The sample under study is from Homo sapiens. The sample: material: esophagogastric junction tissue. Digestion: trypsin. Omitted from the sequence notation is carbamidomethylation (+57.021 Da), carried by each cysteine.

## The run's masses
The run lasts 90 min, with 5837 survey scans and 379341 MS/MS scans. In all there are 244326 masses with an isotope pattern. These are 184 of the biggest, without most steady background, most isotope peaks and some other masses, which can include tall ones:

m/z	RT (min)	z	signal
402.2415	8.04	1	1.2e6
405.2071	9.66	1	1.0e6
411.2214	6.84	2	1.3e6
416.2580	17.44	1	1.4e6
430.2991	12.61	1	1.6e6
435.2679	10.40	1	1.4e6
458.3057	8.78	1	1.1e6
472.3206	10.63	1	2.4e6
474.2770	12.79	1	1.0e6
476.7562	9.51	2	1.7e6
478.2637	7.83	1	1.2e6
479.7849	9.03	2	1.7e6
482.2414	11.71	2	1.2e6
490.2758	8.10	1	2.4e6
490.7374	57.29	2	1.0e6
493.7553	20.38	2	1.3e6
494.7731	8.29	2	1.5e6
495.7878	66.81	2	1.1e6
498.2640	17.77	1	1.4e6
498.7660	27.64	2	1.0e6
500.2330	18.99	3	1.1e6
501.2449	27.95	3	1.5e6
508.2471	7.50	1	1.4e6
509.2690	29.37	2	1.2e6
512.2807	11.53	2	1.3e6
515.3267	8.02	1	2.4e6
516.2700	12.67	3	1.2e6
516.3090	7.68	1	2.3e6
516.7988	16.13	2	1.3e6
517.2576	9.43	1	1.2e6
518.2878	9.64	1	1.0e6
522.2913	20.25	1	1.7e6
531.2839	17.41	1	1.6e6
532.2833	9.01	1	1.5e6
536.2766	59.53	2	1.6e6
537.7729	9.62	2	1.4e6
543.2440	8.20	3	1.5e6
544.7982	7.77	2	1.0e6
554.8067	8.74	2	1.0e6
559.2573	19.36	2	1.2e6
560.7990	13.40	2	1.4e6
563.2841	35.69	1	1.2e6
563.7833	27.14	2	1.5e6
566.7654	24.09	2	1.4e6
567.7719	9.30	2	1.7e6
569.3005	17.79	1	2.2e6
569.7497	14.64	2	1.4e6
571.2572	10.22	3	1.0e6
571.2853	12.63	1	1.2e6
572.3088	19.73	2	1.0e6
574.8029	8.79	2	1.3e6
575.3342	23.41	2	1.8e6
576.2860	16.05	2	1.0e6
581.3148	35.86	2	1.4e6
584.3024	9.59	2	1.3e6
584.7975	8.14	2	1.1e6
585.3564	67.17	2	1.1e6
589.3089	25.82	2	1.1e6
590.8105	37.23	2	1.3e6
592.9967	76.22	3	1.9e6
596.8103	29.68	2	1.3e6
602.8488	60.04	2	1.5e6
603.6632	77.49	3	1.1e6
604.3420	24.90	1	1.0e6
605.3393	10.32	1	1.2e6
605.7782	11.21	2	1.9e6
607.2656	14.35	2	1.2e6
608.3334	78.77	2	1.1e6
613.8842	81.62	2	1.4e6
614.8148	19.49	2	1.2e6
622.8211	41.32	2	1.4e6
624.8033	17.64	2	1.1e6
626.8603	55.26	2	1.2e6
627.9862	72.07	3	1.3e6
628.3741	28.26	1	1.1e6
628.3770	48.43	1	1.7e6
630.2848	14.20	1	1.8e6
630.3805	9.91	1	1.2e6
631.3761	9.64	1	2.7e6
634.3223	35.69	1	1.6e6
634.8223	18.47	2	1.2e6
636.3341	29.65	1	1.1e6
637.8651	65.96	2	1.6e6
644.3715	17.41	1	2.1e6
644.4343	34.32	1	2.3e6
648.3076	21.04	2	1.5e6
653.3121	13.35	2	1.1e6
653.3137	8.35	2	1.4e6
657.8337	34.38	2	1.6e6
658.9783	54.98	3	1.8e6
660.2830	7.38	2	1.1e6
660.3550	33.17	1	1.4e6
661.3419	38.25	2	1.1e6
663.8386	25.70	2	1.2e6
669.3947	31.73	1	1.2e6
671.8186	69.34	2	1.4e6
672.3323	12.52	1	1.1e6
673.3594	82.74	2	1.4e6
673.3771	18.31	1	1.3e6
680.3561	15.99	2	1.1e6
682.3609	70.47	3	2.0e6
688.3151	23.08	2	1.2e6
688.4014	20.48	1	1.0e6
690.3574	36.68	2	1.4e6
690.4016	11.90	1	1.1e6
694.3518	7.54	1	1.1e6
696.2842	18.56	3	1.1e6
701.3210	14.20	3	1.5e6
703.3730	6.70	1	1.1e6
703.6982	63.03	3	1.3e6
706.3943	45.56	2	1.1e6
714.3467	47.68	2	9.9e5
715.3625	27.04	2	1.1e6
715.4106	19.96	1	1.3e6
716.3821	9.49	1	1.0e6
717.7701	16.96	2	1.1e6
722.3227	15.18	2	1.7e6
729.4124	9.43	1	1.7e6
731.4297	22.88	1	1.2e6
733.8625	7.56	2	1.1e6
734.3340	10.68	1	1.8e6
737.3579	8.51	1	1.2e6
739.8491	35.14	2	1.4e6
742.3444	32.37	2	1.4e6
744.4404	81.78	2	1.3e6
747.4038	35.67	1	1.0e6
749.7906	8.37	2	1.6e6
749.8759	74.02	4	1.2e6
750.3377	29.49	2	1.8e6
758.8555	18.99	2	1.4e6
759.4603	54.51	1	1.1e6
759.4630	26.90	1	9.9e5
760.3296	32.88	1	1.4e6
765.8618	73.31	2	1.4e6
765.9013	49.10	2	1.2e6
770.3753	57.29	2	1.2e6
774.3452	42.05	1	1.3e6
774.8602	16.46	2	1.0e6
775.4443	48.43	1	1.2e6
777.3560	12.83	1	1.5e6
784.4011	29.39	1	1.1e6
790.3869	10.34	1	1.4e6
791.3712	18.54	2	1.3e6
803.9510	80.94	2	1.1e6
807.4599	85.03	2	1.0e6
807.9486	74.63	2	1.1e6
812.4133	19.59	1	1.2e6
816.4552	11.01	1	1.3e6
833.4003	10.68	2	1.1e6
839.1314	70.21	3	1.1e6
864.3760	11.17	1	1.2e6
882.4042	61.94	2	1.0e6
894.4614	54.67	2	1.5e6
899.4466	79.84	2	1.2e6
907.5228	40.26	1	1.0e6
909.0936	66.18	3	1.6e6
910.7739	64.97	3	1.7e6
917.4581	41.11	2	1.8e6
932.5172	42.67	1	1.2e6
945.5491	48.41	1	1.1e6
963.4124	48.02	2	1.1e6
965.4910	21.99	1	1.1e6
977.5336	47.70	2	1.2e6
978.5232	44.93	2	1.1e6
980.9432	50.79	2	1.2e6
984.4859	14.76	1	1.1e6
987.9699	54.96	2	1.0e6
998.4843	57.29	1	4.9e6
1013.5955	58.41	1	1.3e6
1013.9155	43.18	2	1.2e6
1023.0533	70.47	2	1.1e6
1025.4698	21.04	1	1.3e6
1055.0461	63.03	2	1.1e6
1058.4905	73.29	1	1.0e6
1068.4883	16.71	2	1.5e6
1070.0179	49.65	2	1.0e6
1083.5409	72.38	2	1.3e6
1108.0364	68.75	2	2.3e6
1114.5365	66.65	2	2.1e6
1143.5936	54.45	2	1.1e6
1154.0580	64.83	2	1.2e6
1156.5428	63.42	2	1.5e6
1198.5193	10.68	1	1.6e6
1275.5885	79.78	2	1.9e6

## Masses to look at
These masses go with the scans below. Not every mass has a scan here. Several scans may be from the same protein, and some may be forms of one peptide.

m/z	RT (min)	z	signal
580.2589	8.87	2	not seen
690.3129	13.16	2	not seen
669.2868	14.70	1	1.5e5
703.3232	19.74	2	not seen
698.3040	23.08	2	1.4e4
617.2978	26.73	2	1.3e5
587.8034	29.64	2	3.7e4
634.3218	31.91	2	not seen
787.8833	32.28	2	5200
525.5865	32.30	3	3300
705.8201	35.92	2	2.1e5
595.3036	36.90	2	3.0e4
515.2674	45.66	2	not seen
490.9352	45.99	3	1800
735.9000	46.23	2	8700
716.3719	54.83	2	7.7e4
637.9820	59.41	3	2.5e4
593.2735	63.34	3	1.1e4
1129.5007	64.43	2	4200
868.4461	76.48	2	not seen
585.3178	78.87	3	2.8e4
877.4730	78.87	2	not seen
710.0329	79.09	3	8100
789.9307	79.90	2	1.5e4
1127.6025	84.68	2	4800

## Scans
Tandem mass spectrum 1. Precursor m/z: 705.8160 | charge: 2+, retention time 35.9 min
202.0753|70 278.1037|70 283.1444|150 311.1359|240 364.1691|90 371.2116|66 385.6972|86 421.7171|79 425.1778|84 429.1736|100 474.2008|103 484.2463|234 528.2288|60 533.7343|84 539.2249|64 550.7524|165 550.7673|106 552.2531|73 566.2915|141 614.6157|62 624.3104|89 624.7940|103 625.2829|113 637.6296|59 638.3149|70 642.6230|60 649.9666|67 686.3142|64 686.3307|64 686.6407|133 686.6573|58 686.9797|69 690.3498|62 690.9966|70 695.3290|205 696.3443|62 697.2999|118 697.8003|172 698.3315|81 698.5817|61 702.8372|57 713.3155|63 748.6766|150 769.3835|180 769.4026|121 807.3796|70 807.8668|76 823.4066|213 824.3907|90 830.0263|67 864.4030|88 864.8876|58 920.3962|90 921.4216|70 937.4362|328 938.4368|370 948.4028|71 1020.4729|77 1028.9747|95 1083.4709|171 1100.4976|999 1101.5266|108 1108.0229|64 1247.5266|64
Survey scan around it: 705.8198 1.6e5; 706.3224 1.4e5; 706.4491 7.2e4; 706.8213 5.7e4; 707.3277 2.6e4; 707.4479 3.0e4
Candidate sequences: no confident match

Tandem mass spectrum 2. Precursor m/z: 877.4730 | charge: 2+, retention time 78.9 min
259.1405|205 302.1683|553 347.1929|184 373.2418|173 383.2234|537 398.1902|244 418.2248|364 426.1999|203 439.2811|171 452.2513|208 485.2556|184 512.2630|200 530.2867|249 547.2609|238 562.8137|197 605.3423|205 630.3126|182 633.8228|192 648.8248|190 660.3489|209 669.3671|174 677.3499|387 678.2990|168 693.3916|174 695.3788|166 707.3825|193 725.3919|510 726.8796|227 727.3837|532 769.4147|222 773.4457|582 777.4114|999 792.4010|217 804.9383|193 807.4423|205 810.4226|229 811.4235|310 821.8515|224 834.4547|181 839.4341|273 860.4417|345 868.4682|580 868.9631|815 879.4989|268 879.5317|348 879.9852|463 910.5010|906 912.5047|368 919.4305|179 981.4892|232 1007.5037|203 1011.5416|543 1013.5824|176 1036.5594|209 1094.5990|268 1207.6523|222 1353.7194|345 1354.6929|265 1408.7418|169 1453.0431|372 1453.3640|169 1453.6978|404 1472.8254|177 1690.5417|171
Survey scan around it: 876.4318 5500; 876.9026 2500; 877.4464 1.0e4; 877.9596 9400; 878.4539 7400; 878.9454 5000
Candidate sequences: {"SITVNDLTHLLEAAEK": 0.99}
Source protein: Sterile alpha motif domain-containing protein 9-like (SAMD9L, Q8IVG5)
Labelled peaks: y(14)^2 = 777.4114; y(8) = 910.5010; p-NH3^2 = 868.9631; y(7) = 773.4457; p-H2O^2 = 868.4682; b(3) = 302.1683; y(9) = 1011.5416; b(4)-H2O = 383.2234; b(7)-H2O = 725.3919; y(12)^2 = 677.3499; y(4) = 418.2248; y(12) = 1353.7194; b(10) = 1094.5990; y(5) = 547.2609; b(9) = 981.4892; y(13)^2 = 726.8796; b(11) = 1207.6523; y(6) = 660.3489; y(10)^2 = 562.8137; y(3) = 347.1929; b(6) = 630.3126; b(13)-H2O^2 = 695.3788

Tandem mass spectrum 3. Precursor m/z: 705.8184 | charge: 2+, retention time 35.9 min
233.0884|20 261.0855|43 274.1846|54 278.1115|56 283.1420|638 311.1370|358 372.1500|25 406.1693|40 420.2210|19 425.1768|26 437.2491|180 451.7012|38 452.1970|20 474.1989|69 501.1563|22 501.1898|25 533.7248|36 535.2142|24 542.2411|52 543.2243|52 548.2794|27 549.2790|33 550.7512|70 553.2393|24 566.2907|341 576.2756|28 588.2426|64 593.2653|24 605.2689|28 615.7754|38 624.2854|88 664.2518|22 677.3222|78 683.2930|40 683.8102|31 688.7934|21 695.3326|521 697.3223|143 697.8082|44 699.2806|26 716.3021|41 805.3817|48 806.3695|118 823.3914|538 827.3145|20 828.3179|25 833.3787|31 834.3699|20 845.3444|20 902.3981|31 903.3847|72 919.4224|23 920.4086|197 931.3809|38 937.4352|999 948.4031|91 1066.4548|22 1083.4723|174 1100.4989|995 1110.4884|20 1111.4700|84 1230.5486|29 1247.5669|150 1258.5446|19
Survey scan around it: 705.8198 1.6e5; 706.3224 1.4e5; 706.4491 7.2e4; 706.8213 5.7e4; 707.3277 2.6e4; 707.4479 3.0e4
Candidate sequences: {"YFYIQ[Deamidated]M[Oxidation]QICK": 0.90, "YFYIQM[Oxidation]Q[Deamidated]ICK": 0.05}
These differ only in where the modification sits.
Source protein: Sterile alpha motif domain-containing protein 9-like (SAMD9L, Q8IVG5)
Labelled peaks for the leading candidate: y(7) = 937.4352; y(8) = 1100.4989; a(2) = 283.1420; b(2) = 311.1370; y(7)-NH3 = 920.4086; y(8)-NH3 = 1083.4723; y(9) = 1247.5669; y(9)^2 = 624.2854; y(8)^2 = 550.7512; b(3) = 474.1989; y(8)-NH3^2 = 542.2411; y(9)-NH3^2 = 615.7754; y(9)-NH3 = 1230.5486; y(4) = 548.2794; b(6)-H2O = 845.3444; y(3) = 420.2210

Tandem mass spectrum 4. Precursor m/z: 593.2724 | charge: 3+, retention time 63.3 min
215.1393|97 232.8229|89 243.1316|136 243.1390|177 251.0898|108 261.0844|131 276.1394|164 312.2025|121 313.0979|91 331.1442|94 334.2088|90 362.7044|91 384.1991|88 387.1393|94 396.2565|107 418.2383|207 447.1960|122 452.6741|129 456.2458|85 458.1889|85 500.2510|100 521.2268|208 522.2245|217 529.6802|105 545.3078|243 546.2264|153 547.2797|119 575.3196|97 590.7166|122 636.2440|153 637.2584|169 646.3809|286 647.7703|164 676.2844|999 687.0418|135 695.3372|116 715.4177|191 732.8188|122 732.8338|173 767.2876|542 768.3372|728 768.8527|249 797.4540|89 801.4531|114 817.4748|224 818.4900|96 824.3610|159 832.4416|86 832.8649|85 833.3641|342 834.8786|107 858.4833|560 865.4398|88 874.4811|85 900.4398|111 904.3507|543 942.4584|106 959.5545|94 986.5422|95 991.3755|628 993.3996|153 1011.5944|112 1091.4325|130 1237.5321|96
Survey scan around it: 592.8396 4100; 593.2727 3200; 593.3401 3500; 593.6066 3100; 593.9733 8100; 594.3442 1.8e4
Candidate sequences: {"IEALGGFVSHMDCWR": 0.99}
Source protein: Protein phosphatase 1F (PPM1F, P49593)
Labelled peaks: y(11)^2 = 676.2844; y(13)^2 = 768.3372; y(7) = 991.3755; y(6) = 904.3507; y(5) = 767.2876; y(3) = 521.2268; y(12)^2 = 732.8338; y(10)^2 = 647.7703; y(14)-NH3^2 = 824.3610; y(4) = 636.2440; b(2) = 243.1316; y(6)^2 = 452.6741; a(2) = 215.1393; y(9) = 1237.5321; y(14)^2 = 832.8649; b(9) = 874.4811

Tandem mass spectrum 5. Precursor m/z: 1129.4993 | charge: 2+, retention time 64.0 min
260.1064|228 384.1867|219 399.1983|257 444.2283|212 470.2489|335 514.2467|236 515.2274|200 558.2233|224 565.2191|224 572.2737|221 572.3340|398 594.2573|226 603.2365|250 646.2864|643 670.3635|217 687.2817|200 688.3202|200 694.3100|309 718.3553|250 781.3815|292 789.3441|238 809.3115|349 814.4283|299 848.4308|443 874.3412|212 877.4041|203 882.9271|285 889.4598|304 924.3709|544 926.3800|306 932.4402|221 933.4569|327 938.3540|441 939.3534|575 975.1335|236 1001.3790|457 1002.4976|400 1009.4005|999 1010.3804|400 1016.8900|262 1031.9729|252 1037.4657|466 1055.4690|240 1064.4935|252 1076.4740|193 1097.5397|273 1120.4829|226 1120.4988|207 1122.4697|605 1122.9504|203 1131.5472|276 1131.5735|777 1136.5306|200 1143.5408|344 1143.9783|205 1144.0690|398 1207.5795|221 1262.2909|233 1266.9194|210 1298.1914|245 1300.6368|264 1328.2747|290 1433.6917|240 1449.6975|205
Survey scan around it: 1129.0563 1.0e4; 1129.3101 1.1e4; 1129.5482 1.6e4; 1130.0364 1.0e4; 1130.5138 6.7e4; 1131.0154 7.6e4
Candidate sequences: {"CVALSDYDLVLAEDEEM[Oxidation]NR": 0.99}
Source protein: Guanine nucleotide-binding protein G(i) subunit alpha-1 (GNAI1, P63096) (or a close relative)
Labelled peaks: y(8) = 1009.4005; b(6) = 646.2864; y(9) = 1122.4697; b(8) = 924.3709; b(9) = 1037.4657; y(7) = 938.3540; y(6) = 809.3115; b(2) = 260.1064; b(4) = 444.2283; p-H2O^2 = 1120.4988; b(13) = 1449.6975; b(10) = 1136.5306

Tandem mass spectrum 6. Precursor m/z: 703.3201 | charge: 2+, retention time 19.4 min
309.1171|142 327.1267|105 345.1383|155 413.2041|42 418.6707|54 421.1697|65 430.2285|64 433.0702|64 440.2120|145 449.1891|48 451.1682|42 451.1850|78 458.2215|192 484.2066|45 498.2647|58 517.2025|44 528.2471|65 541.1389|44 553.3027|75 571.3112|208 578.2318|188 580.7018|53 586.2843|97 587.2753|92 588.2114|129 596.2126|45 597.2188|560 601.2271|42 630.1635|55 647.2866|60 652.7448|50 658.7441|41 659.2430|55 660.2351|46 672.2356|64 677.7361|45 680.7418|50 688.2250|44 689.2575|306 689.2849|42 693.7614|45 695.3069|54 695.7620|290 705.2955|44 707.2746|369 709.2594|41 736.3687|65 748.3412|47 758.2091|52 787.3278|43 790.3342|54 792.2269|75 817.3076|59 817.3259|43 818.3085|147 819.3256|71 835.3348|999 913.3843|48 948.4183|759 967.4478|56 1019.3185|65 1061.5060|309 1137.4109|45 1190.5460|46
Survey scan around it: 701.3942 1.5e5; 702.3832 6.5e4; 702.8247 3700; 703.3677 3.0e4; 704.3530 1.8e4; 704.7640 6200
Candidate sequences: {"ESQLLQEENCR": 0.99}
Source protein: Sterile alpha motif domain-containing protein 9-like (SAMD9L, Q8IVG5)
Labelled peaks: y(6) = 835.3348; y(7) = 948.4183; y(5) = 707.2746; y(8) = 1061.5060; y(5)-H2O = 689.2575; b(5) = 571.3112; b(4) = 458.2215; y(4) = 578.2318; b(3) = 345.1383; y(6)-NH3 = 818.3085; b(4)-H2O = 440.2120; b(3)-H2O = 327.1267; y(9)-H2O^2 = 586.2843; b(5)-H2O = 553.3027; a(4) = 430.2285; y(3) = 449.1891; y(6)-H2O = 817.3259

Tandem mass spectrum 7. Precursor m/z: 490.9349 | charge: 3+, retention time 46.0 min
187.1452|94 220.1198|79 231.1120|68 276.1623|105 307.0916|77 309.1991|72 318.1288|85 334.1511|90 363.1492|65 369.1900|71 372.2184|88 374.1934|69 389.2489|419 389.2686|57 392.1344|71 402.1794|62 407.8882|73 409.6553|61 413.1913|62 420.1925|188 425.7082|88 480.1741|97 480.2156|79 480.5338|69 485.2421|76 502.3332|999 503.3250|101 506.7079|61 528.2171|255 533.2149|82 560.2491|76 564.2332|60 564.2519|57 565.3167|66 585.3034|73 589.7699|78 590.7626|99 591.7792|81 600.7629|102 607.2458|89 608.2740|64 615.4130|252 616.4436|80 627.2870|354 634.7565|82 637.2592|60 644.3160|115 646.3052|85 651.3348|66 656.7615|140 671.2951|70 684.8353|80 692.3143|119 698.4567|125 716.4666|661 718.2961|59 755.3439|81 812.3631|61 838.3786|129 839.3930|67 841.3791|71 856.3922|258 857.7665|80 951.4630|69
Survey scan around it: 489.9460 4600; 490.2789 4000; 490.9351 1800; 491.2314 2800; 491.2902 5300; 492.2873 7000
Candidate sequences: {"FQHDVQTLLLTR": 0.99}
Source protein: Sterile alpha motif domain-containing protein 9-like (SAMD9L, Q8IVG5)
Labelled peaks: y(4) = 502.3332; y(6) = 716.4666; y(3) = 389.2489; b(5) = 627.2870; b(7) = 856.3922; b(4) = 528.2171; y(5) = 615.4130; b(7)-H2O = 838.3786; y(6)-H2O = 698.4567; y(2) = 276.1623; y(3)-NH3 = 372.2184; b(6) = 755.3439; QHDV internal = 480.2156; b(8)^2 = 485.2421; b(8)-H2O = 951.4630; b(3) = 413.1913

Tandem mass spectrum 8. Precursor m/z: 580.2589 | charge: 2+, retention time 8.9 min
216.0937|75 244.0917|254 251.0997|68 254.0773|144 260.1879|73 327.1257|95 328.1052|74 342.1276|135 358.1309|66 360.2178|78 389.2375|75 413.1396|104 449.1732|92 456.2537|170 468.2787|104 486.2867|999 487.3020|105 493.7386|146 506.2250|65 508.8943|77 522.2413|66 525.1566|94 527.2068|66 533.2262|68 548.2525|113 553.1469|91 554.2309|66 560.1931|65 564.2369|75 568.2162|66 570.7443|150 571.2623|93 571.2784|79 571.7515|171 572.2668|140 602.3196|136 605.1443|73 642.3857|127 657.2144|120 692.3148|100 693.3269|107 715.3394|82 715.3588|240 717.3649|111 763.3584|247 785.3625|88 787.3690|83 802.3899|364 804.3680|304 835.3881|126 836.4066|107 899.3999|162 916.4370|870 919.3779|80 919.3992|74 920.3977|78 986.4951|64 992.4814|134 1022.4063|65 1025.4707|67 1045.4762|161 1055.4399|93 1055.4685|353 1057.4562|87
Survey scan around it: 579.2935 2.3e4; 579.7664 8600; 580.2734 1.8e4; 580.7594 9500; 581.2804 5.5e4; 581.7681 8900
Candidate sequences: {"NENSNDPELK": 0.99}
Source protein: DnaJ homolog subfamily C member 10 (DNAJC10, Q8IXB1)
Labelled peaks: y(4) = 486.2867; y(8) = 916.4370; y(7) = 802.3899; b(2) = 244.0917; y(6) = 715.3588; p-NH3^2 = 571.7515; y(8)-NH3 = 899.3999; y(9) = 1045.4762; DPE internal = 342.1276; b(6)-NH3 = 657.2144; y(4)-H2O = 468.2787; NDP internal = 327.1257; p-H2O^2 = 571.2623; y(7)-NH3 = 785.3625; a(2) = 216.0937; y(3) = 389.2375; b(3) = 358.1309

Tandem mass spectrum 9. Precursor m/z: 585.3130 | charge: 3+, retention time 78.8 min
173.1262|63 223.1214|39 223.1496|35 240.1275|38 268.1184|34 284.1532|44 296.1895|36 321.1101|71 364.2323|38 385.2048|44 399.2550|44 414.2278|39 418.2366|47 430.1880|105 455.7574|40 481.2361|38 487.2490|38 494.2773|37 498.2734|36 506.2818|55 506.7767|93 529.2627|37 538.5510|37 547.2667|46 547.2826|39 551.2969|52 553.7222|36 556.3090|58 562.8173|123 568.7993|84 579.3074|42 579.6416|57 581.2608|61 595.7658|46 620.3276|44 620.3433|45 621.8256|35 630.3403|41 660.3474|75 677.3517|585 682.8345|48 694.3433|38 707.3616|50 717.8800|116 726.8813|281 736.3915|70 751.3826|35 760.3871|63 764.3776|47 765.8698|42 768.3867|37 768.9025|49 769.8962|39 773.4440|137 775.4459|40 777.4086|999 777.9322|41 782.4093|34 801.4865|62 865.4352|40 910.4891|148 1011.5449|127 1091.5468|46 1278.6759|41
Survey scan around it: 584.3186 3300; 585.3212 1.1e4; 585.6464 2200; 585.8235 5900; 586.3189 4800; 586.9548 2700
The same neutral mass as scan 2, at another charge and at about the same time. Shared peaks include that scan's y(6), y(7), y(8), y(9), y(10)^2, y(12)^2, y(13)^2 and y(14)^2.
Candidate sequences: {"SITVNDLTHLLEAAEK": 0.99}
Source protein: Sterile alpha motif domain-containing protein 9-like (SAMD9L, Q8IVG5)
Labelled peaks: y(14)^2 = 777.4086; y(12)^2 = 677.3517; y(13)^2 = 726.8813; y(8) = 910.4891; y(7) = 773.4440; y(9) = 1011.5449; y(10)^2 = 562.8173; y(13)-H2O^2 = 717.8800; y(6) = 660.3474; a(2) = 173.1262; p-NH3^3 = 579.6416; y(9)^2 = 506.2818; y(14)-NH3^2 = 768.9025; y(4) = 418.2366; y(5) = 547.2667; y(11)^2 = 620.3276; LEAA internal = 385.2048; p-H2O^3 = 579.3074; y(8)^2 = 455.7574; HLL internal = 364.2323; y(5)-H2O = 529.2627

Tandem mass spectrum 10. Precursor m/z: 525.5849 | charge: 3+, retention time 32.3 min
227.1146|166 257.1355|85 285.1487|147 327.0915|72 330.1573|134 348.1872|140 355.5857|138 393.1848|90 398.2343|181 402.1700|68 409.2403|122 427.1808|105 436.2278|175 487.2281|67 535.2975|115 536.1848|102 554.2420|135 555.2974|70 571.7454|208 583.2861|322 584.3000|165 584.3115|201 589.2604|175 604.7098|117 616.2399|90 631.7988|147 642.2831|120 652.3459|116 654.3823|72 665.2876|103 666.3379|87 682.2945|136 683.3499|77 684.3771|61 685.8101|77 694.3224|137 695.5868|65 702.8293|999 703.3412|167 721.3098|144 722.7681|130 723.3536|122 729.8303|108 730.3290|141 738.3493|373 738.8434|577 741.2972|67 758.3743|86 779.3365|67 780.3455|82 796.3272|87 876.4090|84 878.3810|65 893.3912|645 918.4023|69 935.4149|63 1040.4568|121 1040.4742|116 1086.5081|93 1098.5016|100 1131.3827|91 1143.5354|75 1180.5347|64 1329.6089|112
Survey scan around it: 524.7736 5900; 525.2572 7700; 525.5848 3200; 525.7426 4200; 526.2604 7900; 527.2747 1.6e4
Candidate sequences: {"VANLHFPNQYEDK": 0.99}
Source protein: Sterile alpha motif domain-containing protein 9-like (SAMD9L, Q8IVG5)
Labelled peaks: y(11)^2 = 702.8293; y(7) = 893.3912; y(12)^2 = 738.3493; b(4) = 398.2343; ANLH internal = 436.2278; y(9)^2 = 589.2604; b(3) = 285.1487; y(12)-NH3^2 M+1 = 730.3290; y(11)-NH3^2 = 694.3224; y(5) = 682.2945; y(4) = 554.2420; y(8) = 1040.4742; b(5) = 535.2975; y(12)-NH3^2 = 729.8303; y(5)-NH3 = 665.2876; y(6) = 796.3272; FPNQ internal = 487.2281

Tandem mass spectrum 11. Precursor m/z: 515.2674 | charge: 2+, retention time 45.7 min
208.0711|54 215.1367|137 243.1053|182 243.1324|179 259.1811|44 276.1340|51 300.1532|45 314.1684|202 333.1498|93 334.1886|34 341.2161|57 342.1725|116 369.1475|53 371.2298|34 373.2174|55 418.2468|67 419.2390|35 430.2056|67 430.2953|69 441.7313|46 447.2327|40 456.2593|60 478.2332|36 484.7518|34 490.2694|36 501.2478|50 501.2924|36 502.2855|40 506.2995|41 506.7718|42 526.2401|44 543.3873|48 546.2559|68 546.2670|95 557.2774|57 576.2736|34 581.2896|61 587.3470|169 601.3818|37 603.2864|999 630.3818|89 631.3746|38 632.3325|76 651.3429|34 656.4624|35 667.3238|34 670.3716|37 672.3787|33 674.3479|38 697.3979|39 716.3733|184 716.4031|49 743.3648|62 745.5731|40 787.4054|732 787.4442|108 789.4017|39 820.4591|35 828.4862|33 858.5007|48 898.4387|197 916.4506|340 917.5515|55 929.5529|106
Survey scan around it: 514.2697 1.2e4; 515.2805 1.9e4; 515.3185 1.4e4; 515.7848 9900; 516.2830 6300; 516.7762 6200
Candidate sequences: {"IEALGGFVSH": 0.99}
Source protein: Protein phosphatase 1F (PPM1F, P49593)
Labelled peaks: y(6) = 603.2864; y(8) = 787.4054; y(9) = 916.4506; b(3) = 314.1684; y(9)-H2O = 898.4387; y(7) = 716.3733; y(2) = 243.1053; b(2) = 243.1324; a(2) = 215.1367; y(3) = 342.1725; b(8) = 787.4442; y(5) = 546.2670

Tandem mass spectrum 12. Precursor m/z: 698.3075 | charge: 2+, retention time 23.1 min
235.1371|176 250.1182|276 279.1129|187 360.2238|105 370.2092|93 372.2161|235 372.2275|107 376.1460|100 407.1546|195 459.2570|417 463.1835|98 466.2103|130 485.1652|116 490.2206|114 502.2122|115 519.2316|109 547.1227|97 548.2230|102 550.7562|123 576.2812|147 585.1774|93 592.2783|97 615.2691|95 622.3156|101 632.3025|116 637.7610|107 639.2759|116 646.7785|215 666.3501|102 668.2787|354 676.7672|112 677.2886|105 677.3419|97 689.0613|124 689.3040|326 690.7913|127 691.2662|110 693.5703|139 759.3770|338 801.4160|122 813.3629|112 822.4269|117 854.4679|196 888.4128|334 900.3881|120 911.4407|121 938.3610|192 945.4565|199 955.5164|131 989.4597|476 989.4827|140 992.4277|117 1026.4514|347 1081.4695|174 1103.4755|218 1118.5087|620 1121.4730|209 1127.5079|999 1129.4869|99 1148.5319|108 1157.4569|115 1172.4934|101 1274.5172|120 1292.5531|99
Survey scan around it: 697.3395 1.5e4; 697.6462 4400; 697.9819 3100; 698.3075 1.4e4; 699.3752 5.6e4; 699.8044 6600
Candidate sequences: {"NYETENWSPQK": 0.99}
Source protein: Sterile alpha motif domain-containing protein 9-like (SAMD9L, Q8IVG5)
Labelled peaks: y(9) = 1118.5087; y(8) = 989.4597; y(4) = 459.2570; y(6) = 759.3770; y(7) = 888.4128; p-H2O^2 = 689.3040; a(2) = 250.1182; b(9) = 1121.4730; b(3) = 407.1546; y(9)-H2O^2 = 550.7562; y(3) = 372.2275

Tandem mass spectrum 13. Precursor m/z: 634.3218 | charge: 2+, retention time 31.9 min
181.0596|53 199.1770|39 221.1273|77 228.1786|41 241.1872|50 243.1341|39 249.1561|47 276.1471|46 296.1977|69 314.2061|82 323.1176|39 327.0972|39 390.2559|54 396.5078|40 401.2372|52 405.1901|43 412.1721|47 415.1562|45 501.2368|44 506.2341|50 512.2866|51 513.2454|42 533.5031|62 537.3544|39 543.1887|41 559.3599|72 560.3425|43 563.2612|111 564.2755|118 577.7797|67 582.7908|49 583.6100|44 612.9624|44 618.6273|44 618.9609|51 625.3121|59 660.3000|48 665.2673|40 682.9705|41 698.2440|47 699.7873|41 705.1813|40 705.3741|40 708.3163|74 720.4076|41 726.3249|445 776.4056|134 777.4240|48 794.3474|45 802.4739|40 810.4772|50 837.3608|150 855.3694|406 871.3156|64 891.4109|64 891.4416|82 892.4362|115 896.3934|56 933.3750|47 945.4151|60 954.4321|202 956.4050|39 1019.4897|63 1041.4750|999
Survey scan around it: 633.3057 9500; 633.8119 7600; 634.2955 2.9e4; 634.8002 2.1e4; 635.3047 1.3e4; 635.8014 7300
Candidate sequences: {"LISVEYGTEEK": 0.99}
Source protein: Sterile alpha motif domain-containing protein 9-like (SAMD9L, Q8IVG5)
Labelled peaks: y(9) = 1041.4750; y(6) = 726.3249; y(7) = 855.3694; y(8) = 954.4321; y(7)-H2O = 837.3608; y(5) = 563.2612; b(3) = 314.2061; y(6)-H2O = 708.3163; b(3)-H2O = 296.1977; y(10)^2 = 577.7797; p-H2O^2 = 625.3121; y(4) = 506.2341; y(3) = 405.1901; b(6) = 705.3741; a(2) = 199.1770

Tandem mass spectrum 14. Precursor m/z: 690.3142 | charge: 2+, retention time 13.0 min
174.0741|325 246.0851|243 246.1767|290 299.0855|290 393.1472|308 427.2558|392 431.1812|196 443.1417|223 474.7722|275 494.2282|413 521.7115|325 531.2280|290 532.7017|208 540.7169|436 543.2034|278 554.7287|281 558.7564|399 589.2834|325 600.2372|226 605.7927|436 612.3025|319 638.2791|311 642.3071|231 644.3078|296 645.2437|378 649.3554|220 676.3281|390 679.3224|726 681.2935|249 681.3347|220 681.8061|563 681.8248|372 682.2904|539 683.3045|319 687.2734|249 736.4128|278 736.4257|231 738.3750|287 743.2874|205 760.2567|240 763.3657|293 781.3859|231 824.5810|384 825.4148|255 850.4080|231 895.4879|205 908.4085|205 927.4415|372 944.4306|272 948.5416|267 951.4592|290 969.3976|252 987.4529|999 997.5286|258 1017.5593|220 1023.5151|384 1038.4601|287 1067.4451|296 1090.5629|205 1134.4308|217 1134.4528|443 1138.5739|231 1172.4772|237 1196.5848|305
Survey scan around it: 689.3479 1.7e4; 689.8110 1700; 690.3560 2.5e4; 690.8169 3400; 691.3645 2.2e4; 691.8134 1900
Candidate sequences: {"NMFHSCTGQAVK": 0.90}
Source protein: Small subunit processome component 20 homolog (UTP20, O75691)
Labelled peaks: y(9) = 987.4529; p-NH3^2 = 681.8061; b(10) = 1134.4528; y(9)^2 = 494.2282; y(10)-H2O^2 = 558.7564; b(3) = 393.1472; y(7) = 763.3657; y(2) = 246.1767; p-H2O^2 = 681.2935; b(2) = 246.0851; b(6)-NH3 = 760.2567; y(8) = 850.4080

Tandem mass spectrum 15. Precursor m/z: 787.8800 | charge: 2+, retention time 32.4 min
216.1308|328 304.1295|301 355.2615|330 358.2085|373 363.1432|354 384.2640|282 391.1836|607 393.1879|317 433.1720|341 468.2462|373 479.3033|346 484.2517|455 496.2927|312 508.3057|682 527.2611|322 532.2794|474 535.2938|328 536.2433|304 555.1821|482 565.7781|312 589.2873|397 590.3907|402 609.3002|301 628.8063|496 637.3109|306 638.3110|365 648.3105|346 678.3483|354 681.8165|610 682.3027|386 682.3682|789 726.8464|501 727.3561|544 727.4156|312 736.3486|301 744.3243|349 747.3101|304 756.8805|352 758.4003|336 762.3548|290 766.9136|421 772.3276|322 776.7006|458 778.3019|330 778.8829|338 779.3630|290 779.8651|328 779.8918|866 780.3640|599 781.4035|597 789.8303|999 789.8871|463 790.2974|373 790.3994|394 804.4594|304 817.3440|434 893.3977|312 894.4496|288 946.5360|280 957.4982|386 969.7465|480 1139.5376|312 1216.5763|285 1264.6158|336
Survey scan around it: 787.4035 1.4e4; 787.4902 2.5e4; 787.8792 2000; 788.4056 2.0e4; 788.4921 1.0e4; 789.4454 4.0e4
Same neutral mass as scan 10, in a different charge state and at about the same time. Recurring here: that scan's b(5), y(5) and y(7).
Candidate sequences: {"VANLHFPNQYEDK": 0.90}
Source protein: Sterile alpha motif domain-containing protein 9-like (SAMD9L, Q8IVG5)
Labelled peaks: b(6) = 682.3682; y(3) = 391.1836; p-NH3^2 M+2 = 780.3640; y(5) = 682.3027; b(11)-H2O^2 = 648.3105; p-H2O^2 = 778.8829; b(5) = 535.2938; p-NH3^2 M+1 = 779.8651; y(7) = 893.3977; y(4)-H2O = 536.2433; p-NH3^2 = 779.3630

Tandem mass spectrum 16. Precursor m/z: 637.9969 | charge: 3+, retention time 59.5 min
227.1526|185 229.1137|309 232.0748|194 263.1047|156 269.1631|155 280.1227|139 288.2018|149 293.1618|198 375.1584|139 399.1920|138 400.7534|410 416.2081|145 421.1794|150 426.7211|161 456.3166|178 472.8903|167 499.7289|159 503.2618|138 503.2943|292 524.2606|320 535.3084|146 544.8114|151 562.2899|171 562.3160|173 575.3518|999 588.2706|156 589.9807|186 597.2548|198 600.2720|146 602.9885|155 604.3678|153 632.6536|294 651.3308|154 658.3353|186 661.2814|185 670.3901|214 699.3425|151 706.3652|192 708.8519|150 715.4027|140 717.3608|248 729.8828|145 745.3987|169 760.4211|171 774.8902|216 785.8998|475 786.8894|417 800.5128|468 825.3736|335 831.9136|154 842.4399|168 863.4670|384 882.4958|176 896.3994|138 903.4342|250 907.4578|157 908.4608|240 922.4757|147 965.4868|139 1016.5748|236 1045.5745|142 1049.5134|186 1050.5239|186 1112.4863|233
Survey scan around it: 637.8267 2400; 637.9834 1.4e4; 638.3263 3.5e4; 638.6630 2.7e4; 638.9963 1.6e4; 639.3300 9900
Candidate sequences: {"DLIHCWAESPKPIFAK": 0.90}
Source protein: Sterile alpha motif domain-containing protein 9-like (SAMD9L, Q8IVG5)
Labelled peaks: y(5) = 575.3518; y(13)^2 = 785.8998; y(7) = 800.5128; y(7)^2 = 400.7534; b(6) = 825.3736; y(13)^3 = 524.2606; b(2) = 229.1137; y(12)^2 = 717.3608; y(9) = 1016.5748; b(9) = 1112.4863; IHCW internal = 597.2548; y(14)^2 = 842.4399; b(12)-H2O^2 = 708.8519; y(10)-H2O^2 = 535.3084; b(7) = 896.3994

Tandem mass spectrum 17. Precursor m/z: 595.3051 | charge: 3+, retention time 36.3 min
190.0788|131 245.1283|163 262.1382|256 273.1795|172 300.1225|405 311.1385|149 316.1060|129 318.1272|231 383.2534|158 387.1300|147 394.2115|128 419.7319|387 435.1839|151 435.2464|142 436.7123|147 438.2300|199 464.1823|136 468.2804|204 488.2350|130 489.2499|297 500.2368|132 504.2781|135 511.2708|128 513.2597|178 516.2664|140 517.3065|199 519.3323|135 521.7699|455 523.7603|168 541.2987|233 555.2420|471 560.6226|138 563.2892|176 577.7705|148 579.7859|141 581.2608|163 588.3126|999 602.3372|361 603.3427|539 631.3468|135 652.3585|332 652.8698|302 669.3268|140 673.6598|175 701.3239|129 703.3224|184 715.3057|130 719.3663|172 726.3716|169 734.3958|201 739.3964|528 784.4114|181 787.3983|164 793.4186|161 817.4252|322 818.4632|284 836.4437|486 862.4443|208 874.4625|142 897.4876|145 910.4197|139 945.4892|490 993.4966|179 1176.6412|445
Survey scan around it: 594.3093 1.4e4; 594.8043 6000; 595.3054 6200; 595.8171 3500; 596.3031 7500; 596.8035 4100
Candidate sequences: {"SETYKPLEPHLWQR": 0.99}
Source protein: Sterile alpha motif domain-containing protein 9-like (SAMD9L, Q8IVG5)
Labelled peaks: y(9)^2 = 588.3126; y(5) = 739.3964; y(6) = 836.4437; y(4) = 602.3372; y(10)^2 = 652.3585; y(3) = 489.2499; b(3) = 318.1272; y(12)^2 = 784.4114; y(3)^2 = 245.1283

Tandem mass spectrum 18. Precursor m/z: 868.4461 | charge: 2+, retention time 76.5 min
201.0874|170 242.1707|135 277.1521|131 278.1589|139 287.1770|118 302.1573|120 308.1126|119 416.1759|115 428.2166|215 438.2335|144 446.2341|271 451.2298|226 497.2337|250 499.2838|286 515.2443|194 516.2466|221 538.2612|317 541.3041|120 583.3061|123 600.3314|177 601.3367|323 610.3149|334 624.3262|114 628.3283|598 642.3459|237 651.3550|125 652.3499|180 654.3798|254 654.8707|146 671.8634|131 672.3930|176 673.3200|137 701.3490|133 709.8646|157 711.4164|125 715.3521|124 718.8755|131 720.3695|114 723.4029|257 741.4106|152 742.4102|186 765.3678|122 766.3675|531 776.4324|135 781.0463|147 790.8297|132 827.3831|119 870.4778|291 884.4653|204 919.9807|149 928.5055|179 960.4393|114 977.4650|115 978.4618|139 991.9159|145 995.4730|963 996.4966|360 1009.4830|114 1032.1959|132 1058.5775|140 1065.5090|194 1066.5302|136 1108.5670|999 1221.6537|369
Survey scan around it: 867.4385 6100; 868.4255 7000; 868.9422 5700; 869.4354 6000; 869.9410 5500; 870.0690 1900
Candidate sequences: {"EAVSQLLQTDLSEFR": 0.99}
Source protein: Protein phosphatase 1F (PPM1F, P49593)
Labelled peaks: y(9) = 1108.5670; y(8) = 995.4730; b(6) = 628.3283; y(6) = 766.3675; y(10) = 1221.6537; b(6)-H2O = 610.3149; y(4) = 538.2612; b(7)-H2O = 723.4029; b(5)-H2O = 497.2337; y(3) = 451.2298; b(5) = 515.2443; a(6) = 600.3314; b(2) = 201.0874; y(12)-H2O^2 = 709.8646; b(7) = 741.4106; y(8)-NH3 = 978.4618; y(12)^2 = 718.8755; y(5) = 651.3550; y(8)-H2O = 977.4650

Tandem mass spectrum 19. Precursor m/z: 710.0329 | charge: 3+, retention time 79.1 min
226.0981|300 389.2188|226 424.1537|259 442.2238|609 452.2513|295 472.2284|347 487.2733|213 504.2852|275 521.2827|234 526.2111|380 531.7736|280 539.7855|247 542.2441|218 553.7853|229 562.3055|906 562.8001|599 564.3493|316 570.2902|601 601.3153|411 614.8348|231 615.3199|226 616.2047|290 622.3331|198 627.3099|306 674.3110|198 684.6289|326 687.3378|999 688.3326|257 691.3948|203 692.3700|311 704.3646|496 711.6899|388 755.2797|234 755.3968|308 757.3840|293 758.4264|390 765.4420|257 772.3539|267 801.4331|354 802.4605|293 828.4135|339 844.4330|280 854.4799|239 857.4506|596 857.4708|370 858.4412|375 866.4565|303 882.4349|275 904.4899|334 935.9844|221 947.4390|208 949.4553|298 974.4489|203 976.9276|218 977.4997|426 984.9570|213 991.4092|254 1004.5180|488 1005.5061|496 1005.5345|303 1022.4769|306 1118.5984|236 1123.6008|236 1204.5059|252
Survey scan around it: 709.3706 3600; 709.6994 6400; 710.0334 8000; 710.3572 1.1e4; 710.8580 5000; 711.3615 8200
Candidate sequences: {"HVSLPSFNQLFGLSDPVN[Deamidated]R": 0.75}
Source protein: Protein phosphatase 1F (PPM1F, P49593), if the peptide is right
Labelled peaks: b(10)^2 = 562.3055; p-NH3^3 = 704.3646; y(9) = 1005.5061; b(18)^2 = 977.4997; y(8) = 858.4412; b(14)-H2O^2 = 755.3968; y(6) = 688.3326; y(10) = 1118.5984; b(10) = 1123.6008; b(10)-NH3^2 = 553.7853; y(3) = 389.2188; y(11)-NH3^2 = 615.3199

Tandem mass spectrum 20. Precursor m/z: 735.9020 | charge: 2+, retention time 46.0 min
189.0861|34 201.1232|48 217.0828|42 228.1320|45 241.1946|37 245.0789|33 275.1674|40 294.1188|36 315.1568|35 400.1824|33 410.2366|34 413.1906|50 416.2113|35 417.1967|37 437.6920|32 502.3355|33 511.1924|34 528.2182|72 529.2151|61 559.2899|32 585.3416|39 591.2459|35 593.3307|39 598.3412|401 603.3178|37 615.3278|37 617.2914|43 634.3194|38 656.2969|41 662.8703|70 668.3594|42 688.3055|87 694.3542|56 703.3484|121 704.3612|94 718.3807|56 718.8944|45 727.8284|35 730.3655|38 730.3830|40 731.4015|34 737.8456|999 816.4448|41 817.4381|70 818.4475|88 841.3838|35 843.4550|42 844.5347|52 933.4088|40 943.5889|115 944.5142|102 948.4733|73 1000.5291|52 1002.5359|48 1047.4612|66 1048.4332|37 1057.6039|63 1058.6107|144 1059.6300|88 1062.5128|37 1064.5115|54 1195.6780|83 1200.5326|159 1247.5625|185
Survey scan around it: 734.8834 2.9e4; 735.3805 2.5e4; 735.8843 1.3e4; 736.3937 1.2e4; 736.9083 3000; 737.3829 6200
The same neutral mass as scan 7, in a different charge state and at about the same time. The peaks in common include scan 7's b(3), b(4) and y(4).
Candidate sequences: {"FQHDVQTLLLTR": 0.90}
Source protein: Sterile alpha motif domain-containing protein 9-like (SAMD9L, Q8IVG5)
Labelled peaks: y(10)^2 = 598.3412; y(9) = 1058.6107; y(8) = 943.5889; y(10) = 1195.6780; b(4) = 528.2182; y(7) = 844.5347; b(3) = 413.1906; b(4)-NH3 = 511.1924; y(4) = 502.3355

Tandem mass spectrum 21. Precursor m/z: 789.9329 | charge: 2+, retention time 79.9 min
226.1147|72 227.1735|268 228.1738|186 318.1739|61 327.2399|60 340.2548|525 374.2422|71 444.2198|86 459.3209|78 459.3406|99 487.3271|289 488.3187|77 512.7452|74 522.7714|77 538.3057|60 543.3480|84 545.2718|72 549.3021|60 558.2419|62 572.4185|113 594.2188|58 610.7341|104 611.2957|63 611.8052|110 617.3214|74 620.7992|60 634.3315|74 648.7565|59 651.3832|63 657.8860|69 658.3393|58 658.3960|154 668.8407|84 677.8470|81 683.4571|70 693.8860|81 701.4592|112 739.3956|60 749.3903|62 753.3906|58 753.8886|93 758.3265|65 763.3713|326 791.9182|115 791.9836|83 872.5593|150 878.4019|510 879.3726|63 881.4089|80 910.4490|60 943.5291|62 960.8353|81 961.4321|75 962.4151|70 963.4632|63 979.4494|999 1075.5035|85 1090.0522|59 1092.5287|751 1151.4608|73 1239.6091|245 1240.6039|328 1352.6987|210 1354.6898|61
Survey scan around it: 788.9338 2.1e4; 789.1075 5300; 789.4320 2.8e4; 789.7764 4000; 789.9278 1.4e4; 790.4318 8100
Candidate sequences: {"LILFLTDENIMTR": 0.99}
Source protein: Sterile alpha motif domain-containing protein 9-like (SAMD9L, Q8IVG5)
Labelled peaks: y(8) = 979.4494; y(9) = 1092.5287; b(3) = 340.2548; y(7) = 878.4019; y(10) M+1 = 1240.6039; y(6) = 763.3713; b(4) = 487.3271; b(2) = 227.1735; y(10) = 1239.6091; y(11) = 1352.6987; b(6) = 701.4592; y(9)-NH3 = 1075.5035; y(8)-H2O = 961.4321; y(5) = 634.3315; ILF internal = 374.2422; y(8)-NH3 = 962.4151; b(6)-H2O = 683.4571; y(10)-H2O^2 = 611.2957

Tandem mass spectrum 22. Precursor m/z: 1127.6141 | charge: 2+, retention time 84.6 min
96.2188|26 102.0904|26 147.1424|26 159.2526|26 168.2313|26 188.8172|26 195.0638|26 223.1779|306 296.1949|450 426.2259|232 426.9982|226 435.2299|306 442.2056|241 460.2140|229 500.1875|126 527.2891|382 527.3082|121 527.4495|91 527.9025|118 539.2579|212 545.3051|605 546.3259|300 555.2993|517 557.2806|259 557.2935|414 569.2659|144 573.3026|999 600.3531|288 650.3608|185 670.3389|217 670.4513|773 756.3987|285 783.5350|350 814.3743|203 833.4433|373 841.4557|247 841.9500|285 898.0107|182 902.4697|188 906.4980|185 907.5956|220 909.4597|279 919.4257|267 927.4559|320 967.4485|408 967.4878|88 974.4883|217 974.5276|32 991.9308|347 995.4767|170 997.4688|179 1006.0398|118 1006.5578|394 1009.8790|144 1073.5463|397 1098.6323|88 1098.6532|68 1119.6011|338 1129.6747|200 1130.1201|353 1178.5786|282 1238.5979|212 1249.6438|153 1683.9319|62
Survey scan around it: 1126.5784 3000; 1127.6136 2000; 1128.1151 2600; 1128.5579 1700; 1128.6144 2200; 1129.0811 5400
Candidate sequences: {"LMQSLPQEVMEANLPSILLK": 0.90}
Source protein: Small subunit processome component 20 homolog (UTP20, O75691)
Labelled peaks: b(5) = 573.3026; y(6) = 670.4513; a(5) = 545.3051; b(5)-H2O = 555.2993; y(7) = 783.5350; b(8) = 927.4559; y(15)^2 M+1 = 841.9500; b(8)-H2O = 909.4597; y(15)^2 = 841.4557; b(4)-H2O = 442.2056; b(4) = 460.2140; y(16)^2 = 898.0107

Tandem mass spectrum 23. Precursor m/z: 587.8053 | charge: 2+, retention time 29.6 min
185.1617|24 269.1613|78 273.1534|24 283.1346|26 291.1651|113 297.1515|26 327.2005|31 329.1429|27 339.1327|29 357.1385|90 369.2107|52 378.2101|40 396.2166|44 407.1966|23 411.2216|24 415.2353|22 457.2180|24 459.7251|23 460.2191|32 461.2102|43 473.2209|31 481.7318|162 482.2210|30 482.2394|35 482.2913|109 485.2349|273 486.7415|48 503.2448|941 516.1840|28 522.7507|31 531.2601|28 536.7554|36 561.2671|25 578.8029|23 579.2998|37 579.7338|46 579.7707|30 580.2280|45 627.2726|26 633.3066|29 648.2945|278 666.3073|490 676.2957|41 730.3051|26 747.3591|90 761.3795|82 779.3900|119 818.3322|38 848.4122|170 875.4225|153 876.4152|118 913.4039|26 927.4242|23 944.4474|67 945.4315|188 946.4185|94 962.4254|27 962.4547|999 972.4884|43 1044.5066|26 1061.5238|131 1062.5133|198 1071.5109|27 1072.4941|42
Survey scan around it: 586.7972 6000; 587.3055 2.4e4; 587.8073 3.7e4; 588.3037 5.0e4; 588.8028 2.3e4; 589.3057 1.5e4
Candidate sequences: {"VINSLSM[Oxidation]GIN[Ammonia-loss]K": 0.55}
Source protein: Collagen alpha-6(VI) chain (COL6A6, A6NMZ7), if the peptide is right
Labelled peaks: y(9) = 962.4547; y(6) = 648.2945; y(9)-NH3 = 945.4315; y(8) = 848.4122; y(9)^2 = 481.7318; b(7) = 761.3795; y(9)-H2O = 944.4474; b(3) = 327.2005; y(9)-NH3^2 = 473.2209; y(5) = 561.2671; a(2) = 185.1617; p-H2O^2 = 578.8029

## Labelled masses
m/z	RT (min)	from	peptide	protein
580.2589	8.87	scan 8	NENSNDPELK	DNAJC10
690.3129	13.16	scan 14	NMFHSCTGQAVK	UTP20
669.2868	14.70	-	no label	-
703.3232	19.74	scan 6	ESQLLQEENCR	SAMD9L
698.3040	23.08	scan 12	NYETENWSPQK	SAMD9L
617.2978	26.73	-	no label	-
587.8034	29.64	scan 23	VINSLSM[Oxidation]GIN[Ammonia-loss]K (uncertain)	COL6A6, if the peptide is right
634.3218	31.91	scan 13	LISVEYGTEEK	SAMD9L
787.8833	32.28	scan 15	VANLHFPNQYEDK	SAMD9L
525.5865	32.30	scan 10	VANLHFPNQYEDK	SAMD9L
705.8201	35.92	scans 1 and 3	YFYIQ[Deamidated]M[Oxidation]QICK (site uncertain)	SAMD9L
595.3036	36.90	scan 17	SETYKPLEPHLWQR	SAMD9L
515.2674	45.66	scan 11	IEALGGFVSH	PPM1F
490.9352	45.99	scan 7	FQHDVQTLLLTR	SAMD9L
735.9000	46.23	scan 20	FQHDVQTLLLTR	SAMD9L
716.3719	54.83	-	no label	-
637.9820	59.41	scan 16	DLIHCWAESPKPIFAK	SAMD9L
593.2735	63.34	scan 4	IEALGGFVSHMDCWR	PPM1F
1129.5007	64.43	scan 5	CVALSDYDLVLAEDEEM[Oxidation]NR	GNAI1 (or a close relative)
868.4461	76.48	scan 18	EAVSQLLQTDLSEFR	PPM1F
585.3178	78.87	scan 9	SITVNDLTHLLEAAEK	SAMD9L
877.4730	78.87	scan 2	SITVNDLTHLLEAAEK	SAMD9L
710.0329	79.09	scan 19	HVSLPSFNQLFGLSDPVN[Deamidated]R (uncertain)	PPM1F, if the peptide is right
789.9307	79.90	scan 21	LILFLTDENIMTR	SAMD9L
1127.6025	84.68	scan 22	LMQSLPQEVMEANLPSILLK	UTP20

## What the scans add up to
- Scans 2, 3, 6, 7, 9, 10, 12, 13, 15, 16, 17, 20 and 21: 10 peptides of Sterile alpha motif domain-containing protein 9-like (SAMD9L, Q8IVG5). These scans cover residues 320-329, 464-476, 506-519, 528-540, 720-735, 1031-1042, 1143-1158, 1174-1184, 1319-1329 and 1533-1543 of its 1584 residues.
- Scans 4, 11 and 18: 3 peptides of Protein phosphatase 1F (PPM1F, P49593). These scans cover residues 82-96 and 303-317 of its 454 residues. Scan 19 may belong here too.
- Scans 14 and 22: 2 peptides of Small subunit processome component 20 homolog (UTP20, O75691). These scans cover residues 237-248 and 1830-1849 of its 2785 residues.